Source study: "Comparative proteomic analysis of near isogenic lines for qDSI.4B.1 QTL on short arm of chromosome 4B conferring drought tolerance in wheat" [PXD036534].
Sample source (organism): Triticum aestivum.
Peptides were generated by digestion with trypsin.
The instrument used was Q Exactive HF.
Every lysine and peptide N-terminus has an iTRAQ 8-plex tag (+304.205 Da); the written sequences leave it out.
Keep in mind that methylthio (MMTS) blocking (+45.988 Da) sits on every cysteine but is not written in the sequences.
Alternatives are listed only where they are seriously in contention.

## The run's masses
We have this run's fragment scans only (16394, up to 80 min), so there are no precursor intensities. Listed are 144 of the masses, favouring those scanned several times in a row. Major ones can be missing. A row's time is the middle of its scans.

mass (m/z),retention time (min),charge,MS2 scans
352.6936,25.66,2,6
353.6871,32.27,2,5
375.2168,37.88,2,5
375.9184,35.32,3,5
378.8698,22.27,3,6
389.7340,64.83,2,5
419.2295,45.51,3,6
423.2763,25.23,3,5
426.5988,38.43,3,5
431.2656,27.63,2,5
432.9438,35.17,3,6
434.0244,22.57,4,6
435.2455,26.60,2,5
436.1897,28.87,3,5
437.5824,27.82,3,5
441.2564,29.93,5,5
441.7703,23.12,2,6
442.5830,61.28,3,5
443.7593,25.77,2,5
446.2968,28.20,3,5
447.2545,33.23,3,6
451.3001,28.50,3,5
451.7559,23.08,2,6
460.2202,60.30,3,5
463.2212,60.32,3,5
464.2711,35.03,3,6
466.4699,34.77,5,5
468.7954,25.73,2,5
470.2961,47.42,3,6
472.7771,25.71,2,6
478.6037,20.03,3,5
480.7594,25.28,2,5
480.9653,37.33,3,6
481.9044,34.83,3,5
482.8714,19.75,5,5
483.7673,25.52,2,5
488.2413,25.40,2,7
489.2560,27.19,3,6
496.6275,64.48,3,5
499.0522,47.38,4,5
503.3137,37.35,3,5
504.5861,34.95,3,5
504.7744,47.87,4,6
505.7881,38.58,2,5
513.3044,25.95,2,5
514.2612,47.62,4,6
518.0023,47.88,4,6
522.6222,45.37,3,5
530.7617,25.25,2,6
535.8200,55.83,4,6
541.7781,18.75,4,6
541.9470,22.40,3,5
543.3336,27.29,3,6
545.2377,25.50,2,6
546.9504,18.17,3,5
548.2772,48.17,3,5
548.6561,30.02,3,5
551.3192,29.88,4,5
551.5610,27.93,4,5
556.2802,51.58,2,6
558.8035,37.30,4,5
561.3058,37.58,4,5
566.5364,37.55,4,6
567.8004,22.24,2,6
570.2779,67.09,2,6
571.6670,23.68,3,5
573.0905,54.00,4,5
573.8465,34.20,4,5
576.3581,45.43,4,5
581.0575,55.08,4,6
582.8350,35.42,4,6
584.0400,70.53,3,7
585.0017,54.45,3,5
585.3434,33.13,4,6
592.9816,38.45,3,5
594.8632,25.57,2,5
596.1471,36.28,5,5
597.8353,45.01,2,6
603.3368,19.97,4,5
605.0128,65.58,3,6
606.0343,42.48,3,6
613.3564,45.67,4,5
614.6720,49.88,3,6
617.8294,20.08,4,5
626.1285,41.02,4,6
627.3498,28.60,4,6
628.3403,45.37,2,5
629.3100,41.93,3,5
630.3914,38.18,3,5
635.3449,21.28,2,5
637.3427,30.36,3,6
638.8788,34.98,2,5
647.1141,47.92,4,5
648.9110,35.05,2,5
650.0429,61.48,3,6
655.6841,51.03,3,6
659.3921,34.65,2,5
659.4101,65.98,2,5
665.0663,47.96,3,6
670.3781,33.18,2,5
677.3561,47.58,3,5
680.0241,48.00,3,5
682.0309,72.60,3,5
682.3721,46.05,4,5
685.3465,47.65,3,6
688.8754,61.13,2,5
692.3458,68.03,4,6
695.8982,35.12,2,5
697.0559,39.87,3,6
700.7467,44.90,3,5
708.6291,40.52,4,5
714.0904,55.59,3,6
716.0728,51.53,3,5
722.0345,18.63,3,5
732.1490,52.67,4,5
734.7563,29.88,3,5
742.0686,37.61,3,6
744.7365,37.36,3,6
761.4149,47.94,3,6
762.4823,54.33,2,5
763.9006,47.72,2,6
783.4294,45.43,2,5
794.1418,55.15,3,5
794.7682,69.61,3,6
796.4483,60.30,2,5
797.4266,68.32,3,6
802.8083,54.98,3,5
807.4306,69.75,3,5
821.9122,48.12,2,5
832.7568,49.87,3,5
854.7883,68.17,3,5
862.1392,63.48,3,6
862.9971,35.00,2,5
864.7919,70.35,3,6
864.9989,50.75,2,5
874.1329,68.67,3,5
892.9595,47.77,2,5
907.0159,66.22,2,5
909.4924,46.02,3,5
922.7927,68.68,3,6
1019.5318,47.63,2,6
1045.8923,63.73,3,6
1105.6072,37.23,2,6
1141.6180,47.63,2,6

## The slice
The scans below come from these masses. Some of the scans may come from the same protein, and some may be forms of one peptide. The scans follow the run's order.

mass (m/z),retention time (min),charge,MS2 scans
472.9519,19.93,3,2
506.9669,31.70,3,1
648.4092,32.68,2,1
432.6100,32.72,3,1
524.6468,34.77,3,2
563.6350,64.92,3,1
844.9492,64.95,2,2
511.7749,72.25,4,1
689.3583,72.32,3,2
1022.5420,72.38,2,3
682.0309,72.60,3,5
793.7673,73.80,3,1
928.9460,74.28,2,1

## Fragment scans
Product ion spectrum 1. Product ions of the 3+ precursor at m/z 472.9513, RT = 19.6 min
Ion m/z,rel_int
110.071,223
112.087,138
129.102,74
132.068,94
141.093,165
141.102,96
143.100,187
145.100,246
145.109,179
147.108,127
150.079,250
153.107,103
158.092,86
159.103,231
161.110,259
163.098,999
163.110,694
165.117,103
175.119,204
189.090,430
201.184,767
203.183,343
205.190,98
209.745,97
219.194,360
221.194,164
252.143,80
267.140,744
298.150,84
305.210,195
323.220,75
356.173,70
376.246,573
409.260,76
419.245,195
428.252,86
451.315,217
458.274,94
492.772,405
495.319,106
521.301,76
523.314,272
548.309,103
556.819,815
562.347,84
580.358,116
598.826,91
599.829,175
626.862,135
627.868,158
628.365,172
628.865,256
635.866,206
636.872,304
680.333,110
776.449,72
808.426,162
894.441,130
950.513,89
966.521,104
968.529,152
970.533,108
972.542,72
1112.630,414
Sequences that fit:
* AFTGREK, good, 90%
Source protein: Glutamate-1-semialdehyde 2,1-aminomutase, chloroplastic (LOC123155954, A0A3B6REC1)
Peak identities: 376.246 = b1; 523.314 = b2; 451.315 = y1; 419.245 = b5^2; 305.210 = intact tag; 112.087 = immonium R-NH3; 580.358 = y2; 495.319 = a2; 966.521 = b6; 562.347 = y2-H2O; 521.301 = y6^2; 776.449 = y4-NH3

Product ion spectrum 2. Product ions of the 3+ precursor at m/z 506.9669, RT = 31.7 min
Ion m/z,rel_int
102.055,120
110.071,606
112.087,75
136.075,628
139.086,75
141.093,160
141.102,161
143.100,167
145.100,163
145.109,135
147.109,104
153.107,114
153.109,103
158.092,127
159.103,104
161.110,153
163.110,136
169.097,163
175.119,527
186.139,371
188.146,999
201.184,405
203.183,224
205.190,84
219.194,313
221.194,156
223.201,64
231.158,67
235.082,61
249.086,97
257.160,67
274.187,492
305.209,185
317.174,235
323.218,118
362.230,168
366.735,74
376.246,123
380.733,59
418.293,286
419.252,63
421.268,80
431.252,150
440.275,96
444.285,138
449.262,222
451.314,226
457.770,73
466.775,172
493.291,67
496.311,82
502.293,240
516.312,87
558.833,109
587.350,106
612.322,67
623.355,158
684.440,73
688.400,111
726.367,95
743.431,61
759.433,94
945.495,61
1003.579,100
Sequences that fit:
* RIGEATALEVR, firm, 99%
Source protein: beta-glucosidase (LOC123062199, A0A3B6EMU9)
Peak identities: 175.119 = y1; 274.187 = y2; 502.293 = b7^2; 305.209 = intact tag; 466.775 = b6^2; 623.355 = b9^2; 158.092 = y1-NH3; 102.055 = immonium E; 688.400 = y6; 558.833 = b8^2; 587.350 = y5; 1003.579 = b7; 759.433 = y7; 516.312 = y4; 112.087 = immonium R-NH3; 457.770 = b6-H2O^2; 257.160 = y2-NH3; 231.158 = b1^2; 493.291 = b7-H2O^2; 945.495 = y9; 743.431 = b4-NH3; 380.733 = b4^2

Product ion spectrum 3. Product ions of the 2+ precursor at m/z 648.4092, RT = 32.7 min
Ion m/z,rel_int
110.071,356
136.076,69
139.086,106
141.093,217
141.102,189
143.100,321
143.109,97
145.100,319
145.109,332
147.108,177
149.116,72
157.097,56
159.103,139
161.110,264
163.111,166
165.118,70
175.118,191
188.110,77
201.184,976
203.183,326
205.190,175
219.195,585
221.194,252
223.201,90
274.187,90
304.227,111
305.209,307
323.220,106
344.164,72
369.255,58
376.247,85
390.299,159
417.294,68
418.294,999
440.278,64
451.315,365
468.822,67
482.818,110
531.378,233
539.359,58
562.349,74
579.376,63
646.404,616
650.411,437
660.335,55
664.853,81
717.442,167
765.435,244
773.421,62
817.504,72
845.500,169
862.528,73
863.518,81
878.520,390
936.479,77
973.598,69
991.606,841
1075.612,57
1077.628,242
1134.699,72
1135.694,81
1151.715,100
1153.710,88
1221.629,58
Sequences that fit:
* ILDAGAK, firm, 98%
Source protein: Glutamate-1-semialdehyde 2,1-aminomutase, chloroplastic (LOC123155954, A0A3B6REC1)
Peak identities: 418.294 = b1; 646.404 = b3; 650.411 = y4; 878.520 = y6; 451.315 = y1; 305.209 = intact tag; 765.435 = y5; 531.378 = b2; 845.500 = b6; 717.442 = b4; 390.299 = a1; 562.349 = y3-NH3; 817.504 = a6; 579.376 = y3

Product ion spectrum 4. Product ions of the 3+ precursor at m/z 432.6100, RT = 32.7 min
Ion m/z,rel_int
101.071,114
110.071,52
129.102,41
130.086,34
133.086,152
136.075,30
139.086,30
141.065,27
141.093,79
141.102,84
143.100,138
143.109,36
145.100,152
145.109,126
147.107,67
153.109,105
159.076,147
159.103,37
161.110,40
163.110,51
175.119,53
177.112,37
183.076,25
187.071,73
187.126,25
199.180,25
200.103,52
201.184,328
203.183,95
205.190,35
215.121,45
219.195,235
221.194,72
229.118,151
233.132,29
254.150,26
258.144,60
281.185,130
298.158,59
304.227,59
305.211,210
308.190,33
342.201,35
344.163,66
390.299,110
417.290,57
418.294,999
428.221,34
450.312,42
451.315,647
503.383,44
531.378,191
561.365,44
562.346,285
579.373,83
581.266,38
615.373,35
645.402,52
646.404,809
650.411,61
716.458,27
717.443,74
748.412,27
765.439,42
The same neutral mass as scan 3, at another charge and at about the same time. Recurring here: scan 3's b1, b2, b3, b4, y1, y3, y4 and y5.
Sequences that fit:
* ILDAGAK, firm, 98%
Source protein: Glutamate-1-semialdehyde 2,1-aminomutase, chloroplastic (LOC123155954, A0A3B6REC1)
Peak identities: 418.294 = b1; 646.404 = b3; 451.315 = y1; 562.346 = y3-NH3; 305.211 = intact tag; 531.378 = b2; 229.118 = int LD; 159.076 = int DA-CO; 390.299 = a1; 579.373 = y3; 717.443 = b4; 187.071 = int DA; 650.411 = y4; 200.103 = int AGA; 561.365 = y3-H2O; 503.383 = a2; 765.439 = y5; 748.412 = y5-NH3

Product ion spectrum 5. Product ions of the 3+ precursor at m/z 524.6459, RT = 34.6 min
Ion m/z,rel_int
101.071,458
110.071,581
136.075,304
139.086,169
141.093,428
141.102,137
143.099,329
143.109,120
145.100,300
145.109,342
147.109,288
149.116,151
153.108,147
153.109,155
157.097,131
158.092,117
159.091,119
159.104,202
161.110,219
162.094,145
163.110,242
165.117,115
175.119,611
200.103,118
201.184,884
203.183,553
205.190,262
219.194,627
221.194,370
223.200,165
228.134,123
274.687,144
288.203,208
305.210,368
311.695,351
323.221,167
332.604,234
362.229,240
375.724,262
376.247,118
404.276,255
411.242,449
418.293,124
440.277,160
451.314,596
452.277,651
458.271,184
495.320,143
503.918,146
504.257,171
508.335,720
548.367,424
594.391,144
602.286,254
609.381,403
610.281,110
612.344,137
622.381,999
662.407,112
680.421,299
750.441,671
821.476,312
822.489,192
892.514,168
Sequences that fit:
* FAVQAAATGK, good, 90%
Source protein: Chlorophyll a-b binding protein, chloroplastic (CAMPLR22A2D_LOCUS1931, A0A9R1J1J4)
Peak identities: 622.381 = b3; 508.335 = y2; 750.441 = b4; 452.277 = b1; 451.314 = y1; 101.071 = immonium Q; 609.381 = y3; 305.210 = intact tag; 821.476 = b5; 680.421 = y4; 822.489 = y6; 892.514 = b6; 594.391 = a3; 495.320 = a2; 662.407 = y4-H2O

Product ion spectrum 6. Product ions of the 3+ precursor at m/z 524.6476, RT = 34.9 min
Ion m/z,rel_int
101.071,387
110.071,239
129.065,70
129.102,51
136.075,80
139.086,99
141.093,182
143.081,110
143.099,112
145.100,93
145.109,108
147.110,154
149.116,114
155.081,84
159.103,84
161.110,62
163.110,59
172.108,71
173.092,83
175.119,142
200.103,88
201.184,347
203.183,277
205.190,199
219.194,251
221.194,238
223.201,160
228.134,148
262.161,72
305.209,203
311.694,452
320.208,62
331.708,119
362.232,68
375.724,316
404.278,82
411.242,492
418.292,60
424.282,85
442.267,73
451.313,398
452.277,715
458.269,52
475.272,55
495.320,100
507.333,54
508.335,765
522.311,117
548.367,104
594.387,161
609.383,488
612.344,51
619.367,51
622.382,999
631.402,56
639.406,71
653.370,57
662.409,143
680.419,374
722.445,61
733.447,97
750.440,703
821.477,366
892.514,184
Same precursor as scan 5 and at about the same time. Shared peaks include scan 5's b3, b4, b5, b6, y1, y2, y3 and y4.
Sequences that fit:
* FAVQAAATGK, firm, 99%
Source protein: Chlorophyll a-b binding protein, chloroplastic (CAMPLR22A2D_LOCUS1931, A0A9R1J1J4)
Peak identities: 622.382 = b3; 508.335 = y2; 452.277 = b1; 750.440 = b4; 609.383 = y3; 451.313 = y1; 101.071 = immonium Q; 680.419 = y4; 821.477 = b5; 305.209 = intact tag; 892.514 = b6; 594.387 = a3; 228.134 = int VQ; 662.409 = y4-H2O; 331.708 = y4-H2O^2; 143.081 = int AA; 495.320 = a2; 733.447 = y5-H2O; 200.103 = int QA; 424.282 = a1; 155.081 = int AT-H2O; 173.092 = int AT; 172.108 = int QA-CO; 722.445 = a4

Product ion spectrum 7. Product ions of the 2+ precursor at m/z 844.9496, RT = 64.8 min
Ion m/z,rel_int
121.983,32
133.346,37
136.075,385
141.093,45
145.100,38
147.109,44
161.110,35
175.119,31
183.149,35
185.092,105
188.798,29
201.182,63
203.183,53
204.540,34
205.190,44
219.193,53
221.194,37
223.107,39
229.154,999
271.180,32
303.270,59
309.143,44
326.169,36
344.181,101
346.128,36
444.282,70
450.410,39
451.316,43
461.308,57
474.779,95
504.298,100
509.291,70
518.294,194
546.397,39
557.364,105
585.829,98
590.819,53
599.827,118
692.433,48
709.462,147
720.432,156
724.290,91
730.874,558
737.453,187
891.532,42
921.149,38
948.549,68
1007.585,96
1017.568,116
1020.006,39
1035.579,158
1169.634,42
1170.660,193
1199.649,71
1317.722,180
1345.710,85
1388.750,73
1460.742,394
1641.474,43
Sequences that fit:
* RLYPGGSYFDPL, firm, 99%
Source protein: Chlorophyll a-b binding protein, chloroplastic (CAMPLR22A2D_LOCUS1931, A0A9R1J1J4)
Peak identities: 229.154 = y2; 730.874 = b10^2; 1460.742 = b10; 136.075 = immonium Y; 518.294 = b7^2; 737.453 = b3; 1317.722 = a9; 1035.579 = b7; 720.432 = b3-NH3; 709.462 = a3; 599.827 = b8^2; 1017.568 = b7-H2O; 557.364 = b2-NH3; 344.181 = y3; 1007.585 = a7; 474.779 = b6^2; 1345.710 = b9; 509.291 = b7-H2O^2; 948.549 = b6; 461.308 = b1; 590.819 = b8-H2O^2; 891.532 = b5; 546.397 = a2; 326.169 = y3-H2O

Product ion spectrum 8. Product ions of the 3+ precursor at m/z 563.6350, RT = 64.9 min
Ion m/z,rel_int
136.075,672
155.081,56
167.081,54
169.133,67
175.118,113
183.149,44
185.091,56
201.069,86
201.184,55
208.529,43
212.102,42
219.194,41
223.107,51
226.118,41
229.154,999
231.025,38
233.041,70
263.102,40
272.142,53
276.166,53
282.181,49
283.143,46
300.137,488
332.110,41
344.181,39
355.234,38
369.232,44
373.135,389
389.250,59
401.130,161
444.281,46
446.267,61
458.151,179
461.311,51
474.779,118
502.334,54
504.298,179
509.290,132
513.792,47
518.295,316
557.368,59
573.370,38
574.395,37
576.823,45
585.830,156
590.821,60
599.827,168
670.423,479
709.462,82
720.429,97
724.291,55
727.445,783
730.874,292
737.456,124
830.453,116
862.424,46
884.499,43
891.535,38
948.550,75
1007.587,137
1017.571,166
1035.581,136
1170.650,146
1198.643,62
The same neutral mass as scan 7, in a different charge state and at about the same time. The peaks in common include that scan's b6, b6^2, b7, b7^2, b8^2, b10^2, y2 and y3.
Sequences that fit:
* RLYPGGSYFDPL, firm, 99%
Source protein: Chlorophyll a-b binding protein, chloroplastic (CAMPLR22A2D_LOCUS1931, A0A9R1J1J4)
Peak identities: 229.154 = y2; 136.075 = immonium Y; 518.295 = b7^2; 730.874 = b10^2; 599.827 = b8^2; 1017.571 = b7-H2O; 1170.650 = a8; 1007.587 = a7; 1035.581 = b7; 509.290 = b7-H2O^2; 737.456 = b3; 474.779 = b6^2; 720.429 = b3-NH3; 709.462 = a3; 948.550 = b6; 1198.643 = b8; 446.267 = b5^2; 590.821 = b8-H2O^2; 557.368 = b2-NH3; 155.081 = int PG; 461.311 = b1; 369.232 = b3^2; 212.102 = int PGG; 263.102 = int FD; 344.181 = y3; 891.535 = b5; 574.395 = b2

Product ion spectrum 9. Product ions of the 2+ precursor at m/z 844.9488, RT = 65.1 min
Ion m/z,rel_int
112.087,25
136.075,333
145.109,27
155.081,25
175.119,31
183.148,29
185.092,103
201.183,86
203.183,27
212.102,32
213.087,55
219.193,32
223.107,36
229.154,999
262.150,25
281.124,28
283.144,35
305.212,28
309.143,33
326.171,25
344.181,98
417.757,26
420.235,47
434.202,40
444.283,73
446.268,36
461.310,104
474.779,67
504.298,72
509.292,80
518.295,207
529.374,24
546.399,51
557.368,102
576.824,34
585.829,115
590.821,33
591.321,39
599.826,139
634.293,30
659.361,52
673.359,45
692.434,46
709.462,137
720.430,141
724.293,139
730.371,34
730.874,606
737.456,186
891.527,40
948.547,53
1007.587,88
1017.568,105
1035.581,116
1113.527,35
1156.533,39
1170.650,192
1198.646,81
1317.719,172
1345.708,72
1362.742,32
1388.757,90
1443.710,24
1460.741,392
The same neutral mass as scan 8, at another charge and at about the same time. Shared peaks include that scan's b6^2, b7, b7^2, b8, b8^2, b10^2, y2 and y3.
Sequences that fit:
* RLYPGGSYFDPL, firm, 99%
Source protein: Chlorophyll a-b binding protein, chloroplastic (CAMPLR22A2D_LOCUS1931, A0A9R1J1J4)
Peak identities: 229.154 = y2; 730.874 = b10^2; 1460.741 = b10; 136.075 = immonium Y; 518.295 = b7^2; 1170.650 = a8; 737.456 = b3; 1317.719 = a9; 720.430 = b3-NH3; 599.826 = b8^2; 709.462 = a3; 1035.581 = b7; 1017.568 = b7-H2O; 461.310 = b1; 185.092 = int DP-CO; 557.368 = b2-NH3; 344.181 = y3; 1007.587 = a7; 1198.646 = b8; 509.292 = b7-H2O^2; 1345.708 = b9; 474.779 = b6^2; 213.087 = int DP; 948.547 = b6; 546.399 = a2; 673.359 = b9^2; 891.527 = b5; 591.321 = b8-H2O^2 isotope; 590.821 = b8-H2O^2; 212.102 = int PGG; 305.212 = intact tag; 112.087 = immonium R-NH3; 326.171 = y3-H2O; 155.081 = int PG; 1443.710 = b10-NH3

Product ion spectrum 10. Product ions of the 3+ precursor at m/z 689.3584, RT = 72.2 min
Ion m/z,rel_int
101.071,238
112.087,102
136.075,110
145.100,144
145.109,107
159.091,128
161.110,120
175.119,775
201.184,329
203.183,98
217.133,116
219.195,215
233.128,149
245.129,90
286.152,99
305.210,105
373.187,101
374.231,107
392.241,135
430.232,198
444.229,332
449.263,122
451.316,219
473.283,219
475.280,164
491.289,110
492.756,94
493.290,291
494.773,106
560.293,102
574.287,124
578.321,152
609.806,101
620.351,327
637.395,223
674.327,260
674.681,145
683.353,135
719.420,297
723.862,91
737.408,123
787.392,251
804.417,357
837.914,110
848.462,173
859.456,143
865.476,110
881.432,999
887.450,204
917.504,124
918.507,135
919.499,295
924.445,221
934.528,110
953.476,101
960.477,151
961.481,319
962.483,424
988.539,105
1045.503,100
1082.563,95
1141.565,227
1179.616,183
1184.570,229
Sequences that fit: not identified

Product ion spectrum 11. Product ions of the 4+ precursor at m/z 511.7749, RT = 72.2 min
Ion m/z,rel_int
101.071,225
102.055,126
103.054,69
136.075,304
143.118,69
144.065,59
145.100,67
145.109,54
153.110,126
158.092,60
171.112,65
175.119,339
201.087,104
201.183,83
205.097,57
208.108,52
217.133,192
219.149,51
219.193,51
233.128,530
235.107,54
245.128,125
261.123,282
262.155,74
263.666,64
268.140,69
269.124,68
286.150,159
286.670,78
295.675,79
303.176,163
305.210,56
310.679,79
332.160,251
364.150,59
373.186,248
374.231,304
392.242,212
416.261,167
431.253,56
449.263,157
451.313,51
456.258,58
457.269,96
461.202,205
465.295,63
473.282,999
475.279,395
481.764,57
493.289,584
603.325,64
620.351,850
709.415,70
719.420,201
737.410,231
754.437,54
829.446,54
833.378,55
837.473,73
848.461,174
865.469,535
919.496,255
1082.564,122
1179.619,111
Sequences that fit:
* STPFQPYAEVFGLQR, firm, 99%
Source protein: Chlorophyll a-b binding protein, chloroplastic (CAMPLR22A2D_LOCUS1931, A0A9R1J1J4)
Peak identities: 473.282 = y4; 620.351 = y5; 493.289 = b2; 865.469 = b5; 233.128 = int PY-CO; 475.279 = b2-H2O; 175.119 = y1; 136.075 = immonium Y; 261.123 = int PY; 919.496 = y8; 332.160 = int PYA; 373.186 = int PFQ; 737.410 = b4; 101.071 = immonium Q; 392.242 = b1; 461.202 = int PYAE; 719.420 = y6; 217.133 = int PF-CO; 848.461 = y7; 416.261 = y3; 303.176 = y2; 286.150 = y2-NH3; 102.055 = immonium E; 245.128 = int PF; 1082.564 = y9; 1179.619 = y10; 201.087 = int AE; 310.679 = y5^2; 837.473 = a5; 709.415 = a4; 143.118 = int GL-CO; 171.112 = int GL; 603.325 = y5-NH3; 465.295 = a2; 158.092 = y1-NH3; 364.150 = int YAE; 456.258 = y4-NH3; 205.097 = int FG; 305.210 = intact tag; 235.107 = int YA

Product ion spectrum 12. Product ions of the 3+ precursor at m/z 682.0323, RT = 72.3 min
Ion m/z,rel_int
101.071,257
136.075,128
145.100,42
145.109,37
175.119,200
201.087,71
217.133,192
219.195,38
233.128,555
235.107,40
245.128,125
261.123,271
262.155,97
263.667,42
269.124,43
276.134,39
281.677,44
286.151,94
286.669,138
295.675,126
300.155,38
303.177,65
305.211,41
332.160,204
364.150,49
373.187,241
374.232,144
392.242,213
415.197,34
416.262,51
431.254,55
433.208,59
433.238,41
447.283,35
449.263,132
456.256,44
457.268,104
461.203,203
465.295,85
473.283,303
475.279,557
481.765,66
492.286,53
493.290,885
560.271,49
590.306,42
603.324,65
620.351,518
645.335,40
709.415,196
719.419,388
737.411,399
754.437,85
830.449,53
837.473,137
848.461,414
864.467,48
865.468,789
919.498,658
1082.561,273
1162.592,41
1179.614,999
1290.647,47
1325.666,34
Same neutral mass as scan 11, at another charge and at about the same time. The peaks in common include scan 11's y3, y4, y5, y6, y7, y8, y9 and y10.
Sequences that fit:
* STPFQPYAEVFGLQR, firm, 99%
Source protein: Chlorophyll a-b binding protein, chloroplastic (CAMPLR22A2D_LOCUS1931, A0A9R1J1J4)
Peak identities: 1179.614 = y10; 493.290 = b2; 865.468 = b5; 919.498 = y8; 475.279 = b2-H2O; 233.128 = int PY-CO; 620.351 = y5; 848.461 = y7; 737.411 = b4; 719.419 = y6; 473.283 = y4; 1082.561 = y9; 261.123 = int PY; 101.071 = immonium Q; 373.187 = int PFQ; 392.242 = b1; 332.160 = int PYA; 461.203 = int PYAE; 175.119 = y1; 709.415 = a4; 217.133 = int PF-CO; 837.473 = a5; 136.075 = immonium Y; 245.128 = int PF; 286.151 = y2-NH3; 465.295 = a2; 201.087 = int AE; 303.177 = y2; 603.324 = y5-NH3; 433.208 = int EVFG; 830.449 = y7-H2O; 416.262 = y3; 364.150 = int YAE; 560.271 = int PYAEV; 1290.647 = y11-NH3; 456.256 = y4-NH3; 590.306 = y10^2; 1162.592 = y10-NH3; 305.211 = intact tag; 235.107 = int YA; 645.335 = y11-H2O^2; 276.134 = int FQ; 300.155 = int AEV; 1325.666 = b9

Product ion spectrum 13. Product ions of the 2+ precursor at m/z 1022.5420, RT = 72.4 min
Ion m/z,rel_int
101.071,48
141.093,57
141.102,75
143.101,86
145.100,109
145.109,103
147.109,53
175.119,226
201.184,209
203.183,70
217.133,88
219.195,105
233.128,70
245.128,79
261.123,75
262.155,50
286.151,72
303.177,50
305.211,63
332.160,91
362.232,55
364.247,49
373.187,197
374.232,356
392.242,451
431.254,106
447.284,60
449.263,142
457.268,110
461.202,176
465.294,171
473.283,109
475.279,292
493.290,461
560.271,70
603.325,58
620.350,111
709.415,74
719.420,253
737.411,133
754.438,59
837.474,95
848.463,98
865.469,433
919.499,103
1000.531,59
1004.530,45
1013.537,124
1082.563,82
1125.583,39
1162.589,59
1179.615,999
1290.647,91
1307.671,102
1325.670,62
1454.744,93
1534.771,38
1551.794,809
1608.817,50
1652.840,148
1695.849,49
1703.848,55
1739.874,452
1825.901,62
The same neutral mass as scan 11, at another charge and at about the same time. Shared peaks include scan 11's y2, y4, y5, y6, y7, y8, y9 and y10.
Sequences that fit:
* STPFQPYAEVFGLQR, firm, 99%
Source protein: Chlorophyll a-b binding protein, chloroplastic (CAMPLR22A2D_LOCUS1931, A0A9R1J1J4)
Peak identities: 1179.615 = y10; 1551.794 = y13; 493.290 = b2; 392.242 = b1; 865.469 = b5; 475.279 = b2-H2O; 719.420 = y6; 175.119 = y1; 373.187 = int PFQ; 461.202 = int PYAE; 465.294 = a2; 1652.840 = y14; 737.411 = b4; 1013.537 = parent-H2O^2; 620.350 = y5; 473.283 = y4; 919.499 = y8; 1307.671 = y11; 848.463 = y7; 837.474 = a5; 1454.744 = y12; 1290.647 = y11-NH3; 332.160 = int PYA; 217.133 = int PF-CO; 1082.563 = y9; 245.128 = int PF; 261.123 = int PY; 709.415 = a4; 286.151 = y2-NH3; 560.271 = int PYAEV; 233.128 = int PY-CO; 305.211 = intact tag; 1325.670 = b9; 1162.589 = y10-NH3; 603.325 = y5-NH3; 303.177 = y2; 364.247 = a1; 101.071 = immonium Q; 1125.583 = b7; 1534.771 = y13-NH3

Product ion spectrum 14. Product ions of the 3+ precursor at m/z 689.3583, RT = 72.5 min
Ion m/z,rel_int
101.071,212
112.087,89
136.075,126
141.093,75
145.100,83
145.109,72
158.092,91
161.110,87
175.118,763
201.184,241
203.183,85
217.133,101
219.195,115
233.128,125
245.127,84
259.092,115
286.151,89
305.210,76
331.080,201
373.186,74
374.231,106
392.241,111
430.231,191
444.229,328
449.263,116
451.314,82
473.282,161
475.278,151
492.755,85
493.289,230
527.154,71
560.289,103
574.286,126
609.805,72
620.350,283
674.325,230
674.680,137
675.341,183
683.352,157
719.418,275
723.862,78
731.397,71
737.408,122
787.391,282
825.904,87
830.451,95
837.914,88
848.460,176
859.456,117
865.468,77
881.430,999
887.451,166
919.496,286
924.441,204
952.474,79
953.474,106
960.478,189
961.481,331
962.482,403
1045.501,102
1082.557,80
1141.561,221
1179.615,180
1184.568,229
Sequences that fit: no peptide assigned

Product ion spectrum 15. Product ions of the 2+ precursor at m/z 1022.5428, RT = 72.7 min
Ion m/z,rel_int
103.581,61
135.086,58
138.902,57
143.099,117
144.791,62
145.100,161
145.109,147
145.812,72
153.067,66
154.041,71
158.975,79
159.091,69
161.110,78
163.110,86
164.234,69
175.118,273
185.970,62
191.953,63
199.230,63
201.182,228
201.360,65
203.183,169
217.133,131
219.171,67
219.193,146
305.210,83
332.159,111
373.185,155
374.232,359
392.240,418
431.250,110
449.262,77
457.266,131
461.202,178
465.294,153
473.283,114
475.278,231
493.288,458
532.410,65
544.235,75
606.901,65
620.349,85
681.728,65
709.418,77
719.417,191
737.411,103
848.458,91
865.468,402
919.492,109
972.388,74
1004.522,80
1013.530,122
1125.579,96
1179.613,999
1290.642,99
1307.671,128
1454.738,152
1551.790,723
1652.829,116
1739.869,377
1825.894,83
Same neutral mass as scan 11, in a different charge state and at about the same time. The peaks in common include scan 11's b5, y1, y4, y5, y6, y7, y8 and y10.
Sequences that fit:
* STPFQPYAEVFGLQR, firm, 99%
Source protein: Chlorophyll a-b binding protein, chloroplastic (CAMPLR22A2D_LOCUS1931, A0A9R1J1J4)
Peak identities: 1179.613 = y10; 1551.790 = y13; 493.288 = b2; 392.240 = b1; 865.468 = b5; 175.118 = y1; 475.278 = b2-H2O; 719.417 = y6; 461.202 = int PYAE; 373.185 = int PFQ; 465.294 = a2; 1454.738 = y12; 1307.671 = y11; 1013.530 = parent-H2O^2; 1652.829 = y14; 473.283 = y4; 332.159 = int PYA; 919.492 = y8; 737.411 = b4; 1290.642 = y11-NH3; 1125.579 = b7; 848.458 = y7; 620.349 = y5; 305.210 = intact tag; 709.418 = a4

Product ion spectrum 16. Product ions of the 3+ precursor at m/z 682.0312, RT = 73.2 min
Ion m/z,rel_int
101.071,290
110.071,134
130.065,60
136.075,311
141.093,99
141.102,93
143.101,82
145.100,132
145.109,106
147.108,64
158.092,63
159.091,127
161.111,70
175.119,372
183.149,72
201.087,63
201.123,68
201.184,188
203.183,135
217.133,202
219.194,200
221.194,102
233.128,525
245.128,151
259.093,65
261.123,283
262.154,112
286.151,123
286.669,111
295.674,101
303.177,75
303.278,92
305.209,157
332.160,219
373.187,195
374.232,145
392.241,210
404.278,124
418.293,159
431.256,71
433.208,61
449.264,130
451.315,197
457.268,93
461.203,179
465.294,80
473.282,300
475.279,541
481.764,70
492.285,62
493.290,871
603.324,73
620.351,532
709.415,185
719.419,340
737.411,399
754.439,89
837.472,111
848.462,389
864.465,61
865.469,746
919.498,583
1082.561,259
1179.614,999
The same neutral mass as scan 15, at another charge. Recurring here: that scan's b5, y1, y4, y5, y6, y7, y8 and y10.
Sequences that fit:
* STPFQPYAEVFGLQR, firm, 99%
Source protein: Chlorophyll a-b binding protein, chloroplastic (CAMPLR22A2D_LOCUS1931, A0A9R1J1J4)
Peak identities: 1179.614 = y10; 493.290 = b2; 865.469 = b5; 919.498 = y8; 475.279 = b2-H2O; 620.351 = y5; 233.128 = int PY-CO; 737.411 = b4; 848.462 = y7; 175.119 = y1; 719.419 = y6; 136.075 = immonium Y; 473.282 = y4; 101.071 = immonium Q; 261.123 = int PY; 1082.561 = y9; 332.160 = int PYA; 392.241 = b1; 217.133 = int PF-CO; 373.187 = int PFQ; 709.415 = a4; 461.203 = int PYAE; 245.128 = int PF; 286.151 = y2-NH3; 837.472 = a5; 465.294 = a2; 303.177 = y2; 603.324 = y5-NH3; 201.087 = int AE; 158.092 = y1-NH3; 433.208 = int EVFG

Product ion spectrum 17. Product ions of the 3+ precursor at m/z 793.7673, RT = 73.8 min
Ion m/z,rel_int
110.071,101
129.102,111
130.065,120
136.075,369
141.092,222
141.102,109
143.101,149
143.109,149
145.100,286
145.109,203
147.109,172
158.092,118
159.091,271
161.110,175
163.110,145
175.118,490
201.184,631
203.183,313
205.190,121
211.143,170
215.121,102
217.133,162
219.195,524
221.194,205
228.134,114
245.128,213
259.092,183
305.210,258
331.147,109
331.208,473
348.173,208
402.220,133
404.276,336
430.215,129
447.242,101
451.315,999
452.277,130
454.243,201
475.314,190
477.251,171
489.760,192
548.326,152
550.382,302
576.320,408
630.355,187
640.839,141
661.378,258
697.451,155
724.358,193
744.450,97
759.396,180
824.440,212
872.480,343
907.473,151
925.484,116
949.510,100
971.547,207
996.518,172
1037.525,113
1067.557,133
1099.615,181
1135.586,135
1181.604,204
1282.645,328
Sequences that fit:
* VAGEYTAANVQVLEALDGVR, firm, 99%
Source protein: DNA gyrase subunit B (CFC21_047007, A0A9R1K0D3)
Peak identities: 175.118 = y1; 331.208 = y3; 136.075 = immonium Y; 872.480 = y8; 404.276 = b1; 661.378 = b4; 305.210 = intact tag; 824.440 = b5; 971.547 = y9; 1181.604 = b9; 475.314 = b2; 630.355 = y6; 1099.615 = y10; 759.396 = y7; 996.518 = b7; 907.473 = b6-H2O; 1067.557 = b8; 158.092 = y1-NH3; 925.484 = b6

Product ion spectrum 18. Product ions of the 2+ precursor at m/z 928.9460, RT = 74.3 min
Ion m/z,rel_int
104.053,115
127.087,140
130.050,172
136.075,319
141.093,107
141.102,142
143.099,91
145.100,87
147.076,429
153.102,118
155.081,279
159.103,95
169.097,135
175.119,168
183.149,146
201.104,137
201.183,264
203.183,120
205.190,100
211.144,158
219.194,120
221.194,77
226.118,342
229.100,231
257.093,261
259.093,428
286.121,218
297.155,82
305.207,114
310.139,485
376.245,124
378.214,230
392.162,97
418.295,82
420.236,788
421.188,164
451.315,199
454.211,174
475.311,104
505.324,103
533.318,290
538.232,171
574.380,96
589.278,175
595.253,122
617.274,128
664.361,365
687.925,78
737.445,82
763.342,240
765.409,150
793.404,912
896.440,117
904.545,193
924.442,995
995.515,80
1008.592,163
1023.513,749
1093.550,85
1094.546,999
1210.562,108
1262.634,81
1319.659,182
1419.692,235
Sequences that fit:
* DIMEMVAPAGPMYQ, firm, 99%
Source protein: Glutamate-1-semialdehyde 2,1-aminomutase, chloroplastic (LOC123155954, A0A3B6REC1)
Peak identities: 1094.546 = b7; 924.442 = b5; 793.404 = b4; 420.236 = b1; 1023.513 = b6; 310.139 = y2; 147.076 = y1; 664.361 = b3; 226.118 = int PAG; 136.075 = immonium Y; 533.318 = b2; 155.081 = int GP; 763.342 = y7; 229.100 = int PM; 286.121 = int GPM; 1319.659 = b10; 454.211 = int PAGPM; 130.050 = y1-NH3; 538.232 = y4; 765.409 = a4; 141.102 = int AP-CO; 127.087 = int GP-CO; 201.104 = int PM-CO; 169.097 = int AP; 617.274 = int PAGPMY; 595.253 = y5; 104.053 = immonium M; 505.324 = a2; 392.162 = int PMY; 297.155 = int APAG; 1262.634 = b9; 995.515 = a6

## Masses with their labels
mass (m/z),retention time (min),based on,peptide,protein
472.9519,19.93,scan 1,AFTGREK,"Glutamate-1-semialdehyde 2,1-aminomutase, chloroplastic (A0A3B6REC1)"
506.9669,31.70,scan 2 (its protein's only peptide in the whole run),RIGEATALEVR,beta-glucosidase (A0A3B6EMU9) (rests on one peptide)
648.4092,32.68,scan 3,ILDAGAK,"Glutamate-1-semialdehyde 2,1-aminomutase, chloroplastic (A0A3B6REC1)"
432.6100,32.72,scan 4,ILDAGAK,"Glutamate-1-semialdehyde 2,1-aminomutase, chloroplastic (A0A3B6REC1)"
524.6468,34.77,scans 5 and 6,FAVQAAATGK,"Chlorophyll a-b binding protein, chloroplastic (A0A9R1J1J4)"
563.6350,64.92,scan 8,RLYPGGSYFDPL,"Chlorophyll a-b binding protein, chloroplastic (A0A9R1J1J4)"
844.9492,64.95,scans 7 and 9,RLYPGGSYFDPL,"Chlorophyll a-b binding protein, chloroplastic (A0A9R1J1J4)"
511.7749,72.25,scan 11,STPFQPYAEVFGLQR,"Chlorophyll a-b binding protein, chloroplastic (A0A9R1J1J4)"
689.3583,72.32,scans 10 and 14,unknown,-
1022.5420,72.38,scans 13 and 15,STPFQPYAEVFGLQR,"Chlorophyll a-b binding protein, chloroplastic (A0A9R1J1J4)"
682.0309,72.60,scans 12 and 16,STPFQPYAEVFGLQR,"Chlorophyll a-b binding protein, chloroplastic (A0A9R1J1J4)"
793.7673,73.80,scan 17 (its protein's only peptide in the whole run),VAGEYTAANVQVLEALDGVR,DNA gyrase subunit B (A0A9R1K0D3) (rests on one peptide)
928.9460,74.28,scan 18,DIMEMVAPAGPMYQ,"Glutamate-1-semialdehyde 2,1-aminomutase, chloroplastic (A0A3B6REC1)"

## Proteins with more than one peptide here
- Scans 1, 3, 4 and 18: 3 peptides of Glutamate-1-semialdehyde 2,1-aminomutase, chloroplastic (LOC123155954, A0A3B6REC1). These scans cover residues 175-181, 328-341 and 382-388 of its 472 residues.
- Scans 5, 6, 7, 8, 9, 11, 12, 13, 15 and 16: 3 peptides of Chlorophyll a-b binding protein, chloroplastic (CAMPLR22A2D_LOCUS1931, A0A9R1J1J4). These scans cover residues 117-131, 211-222 and 252-261 of its 286 residues.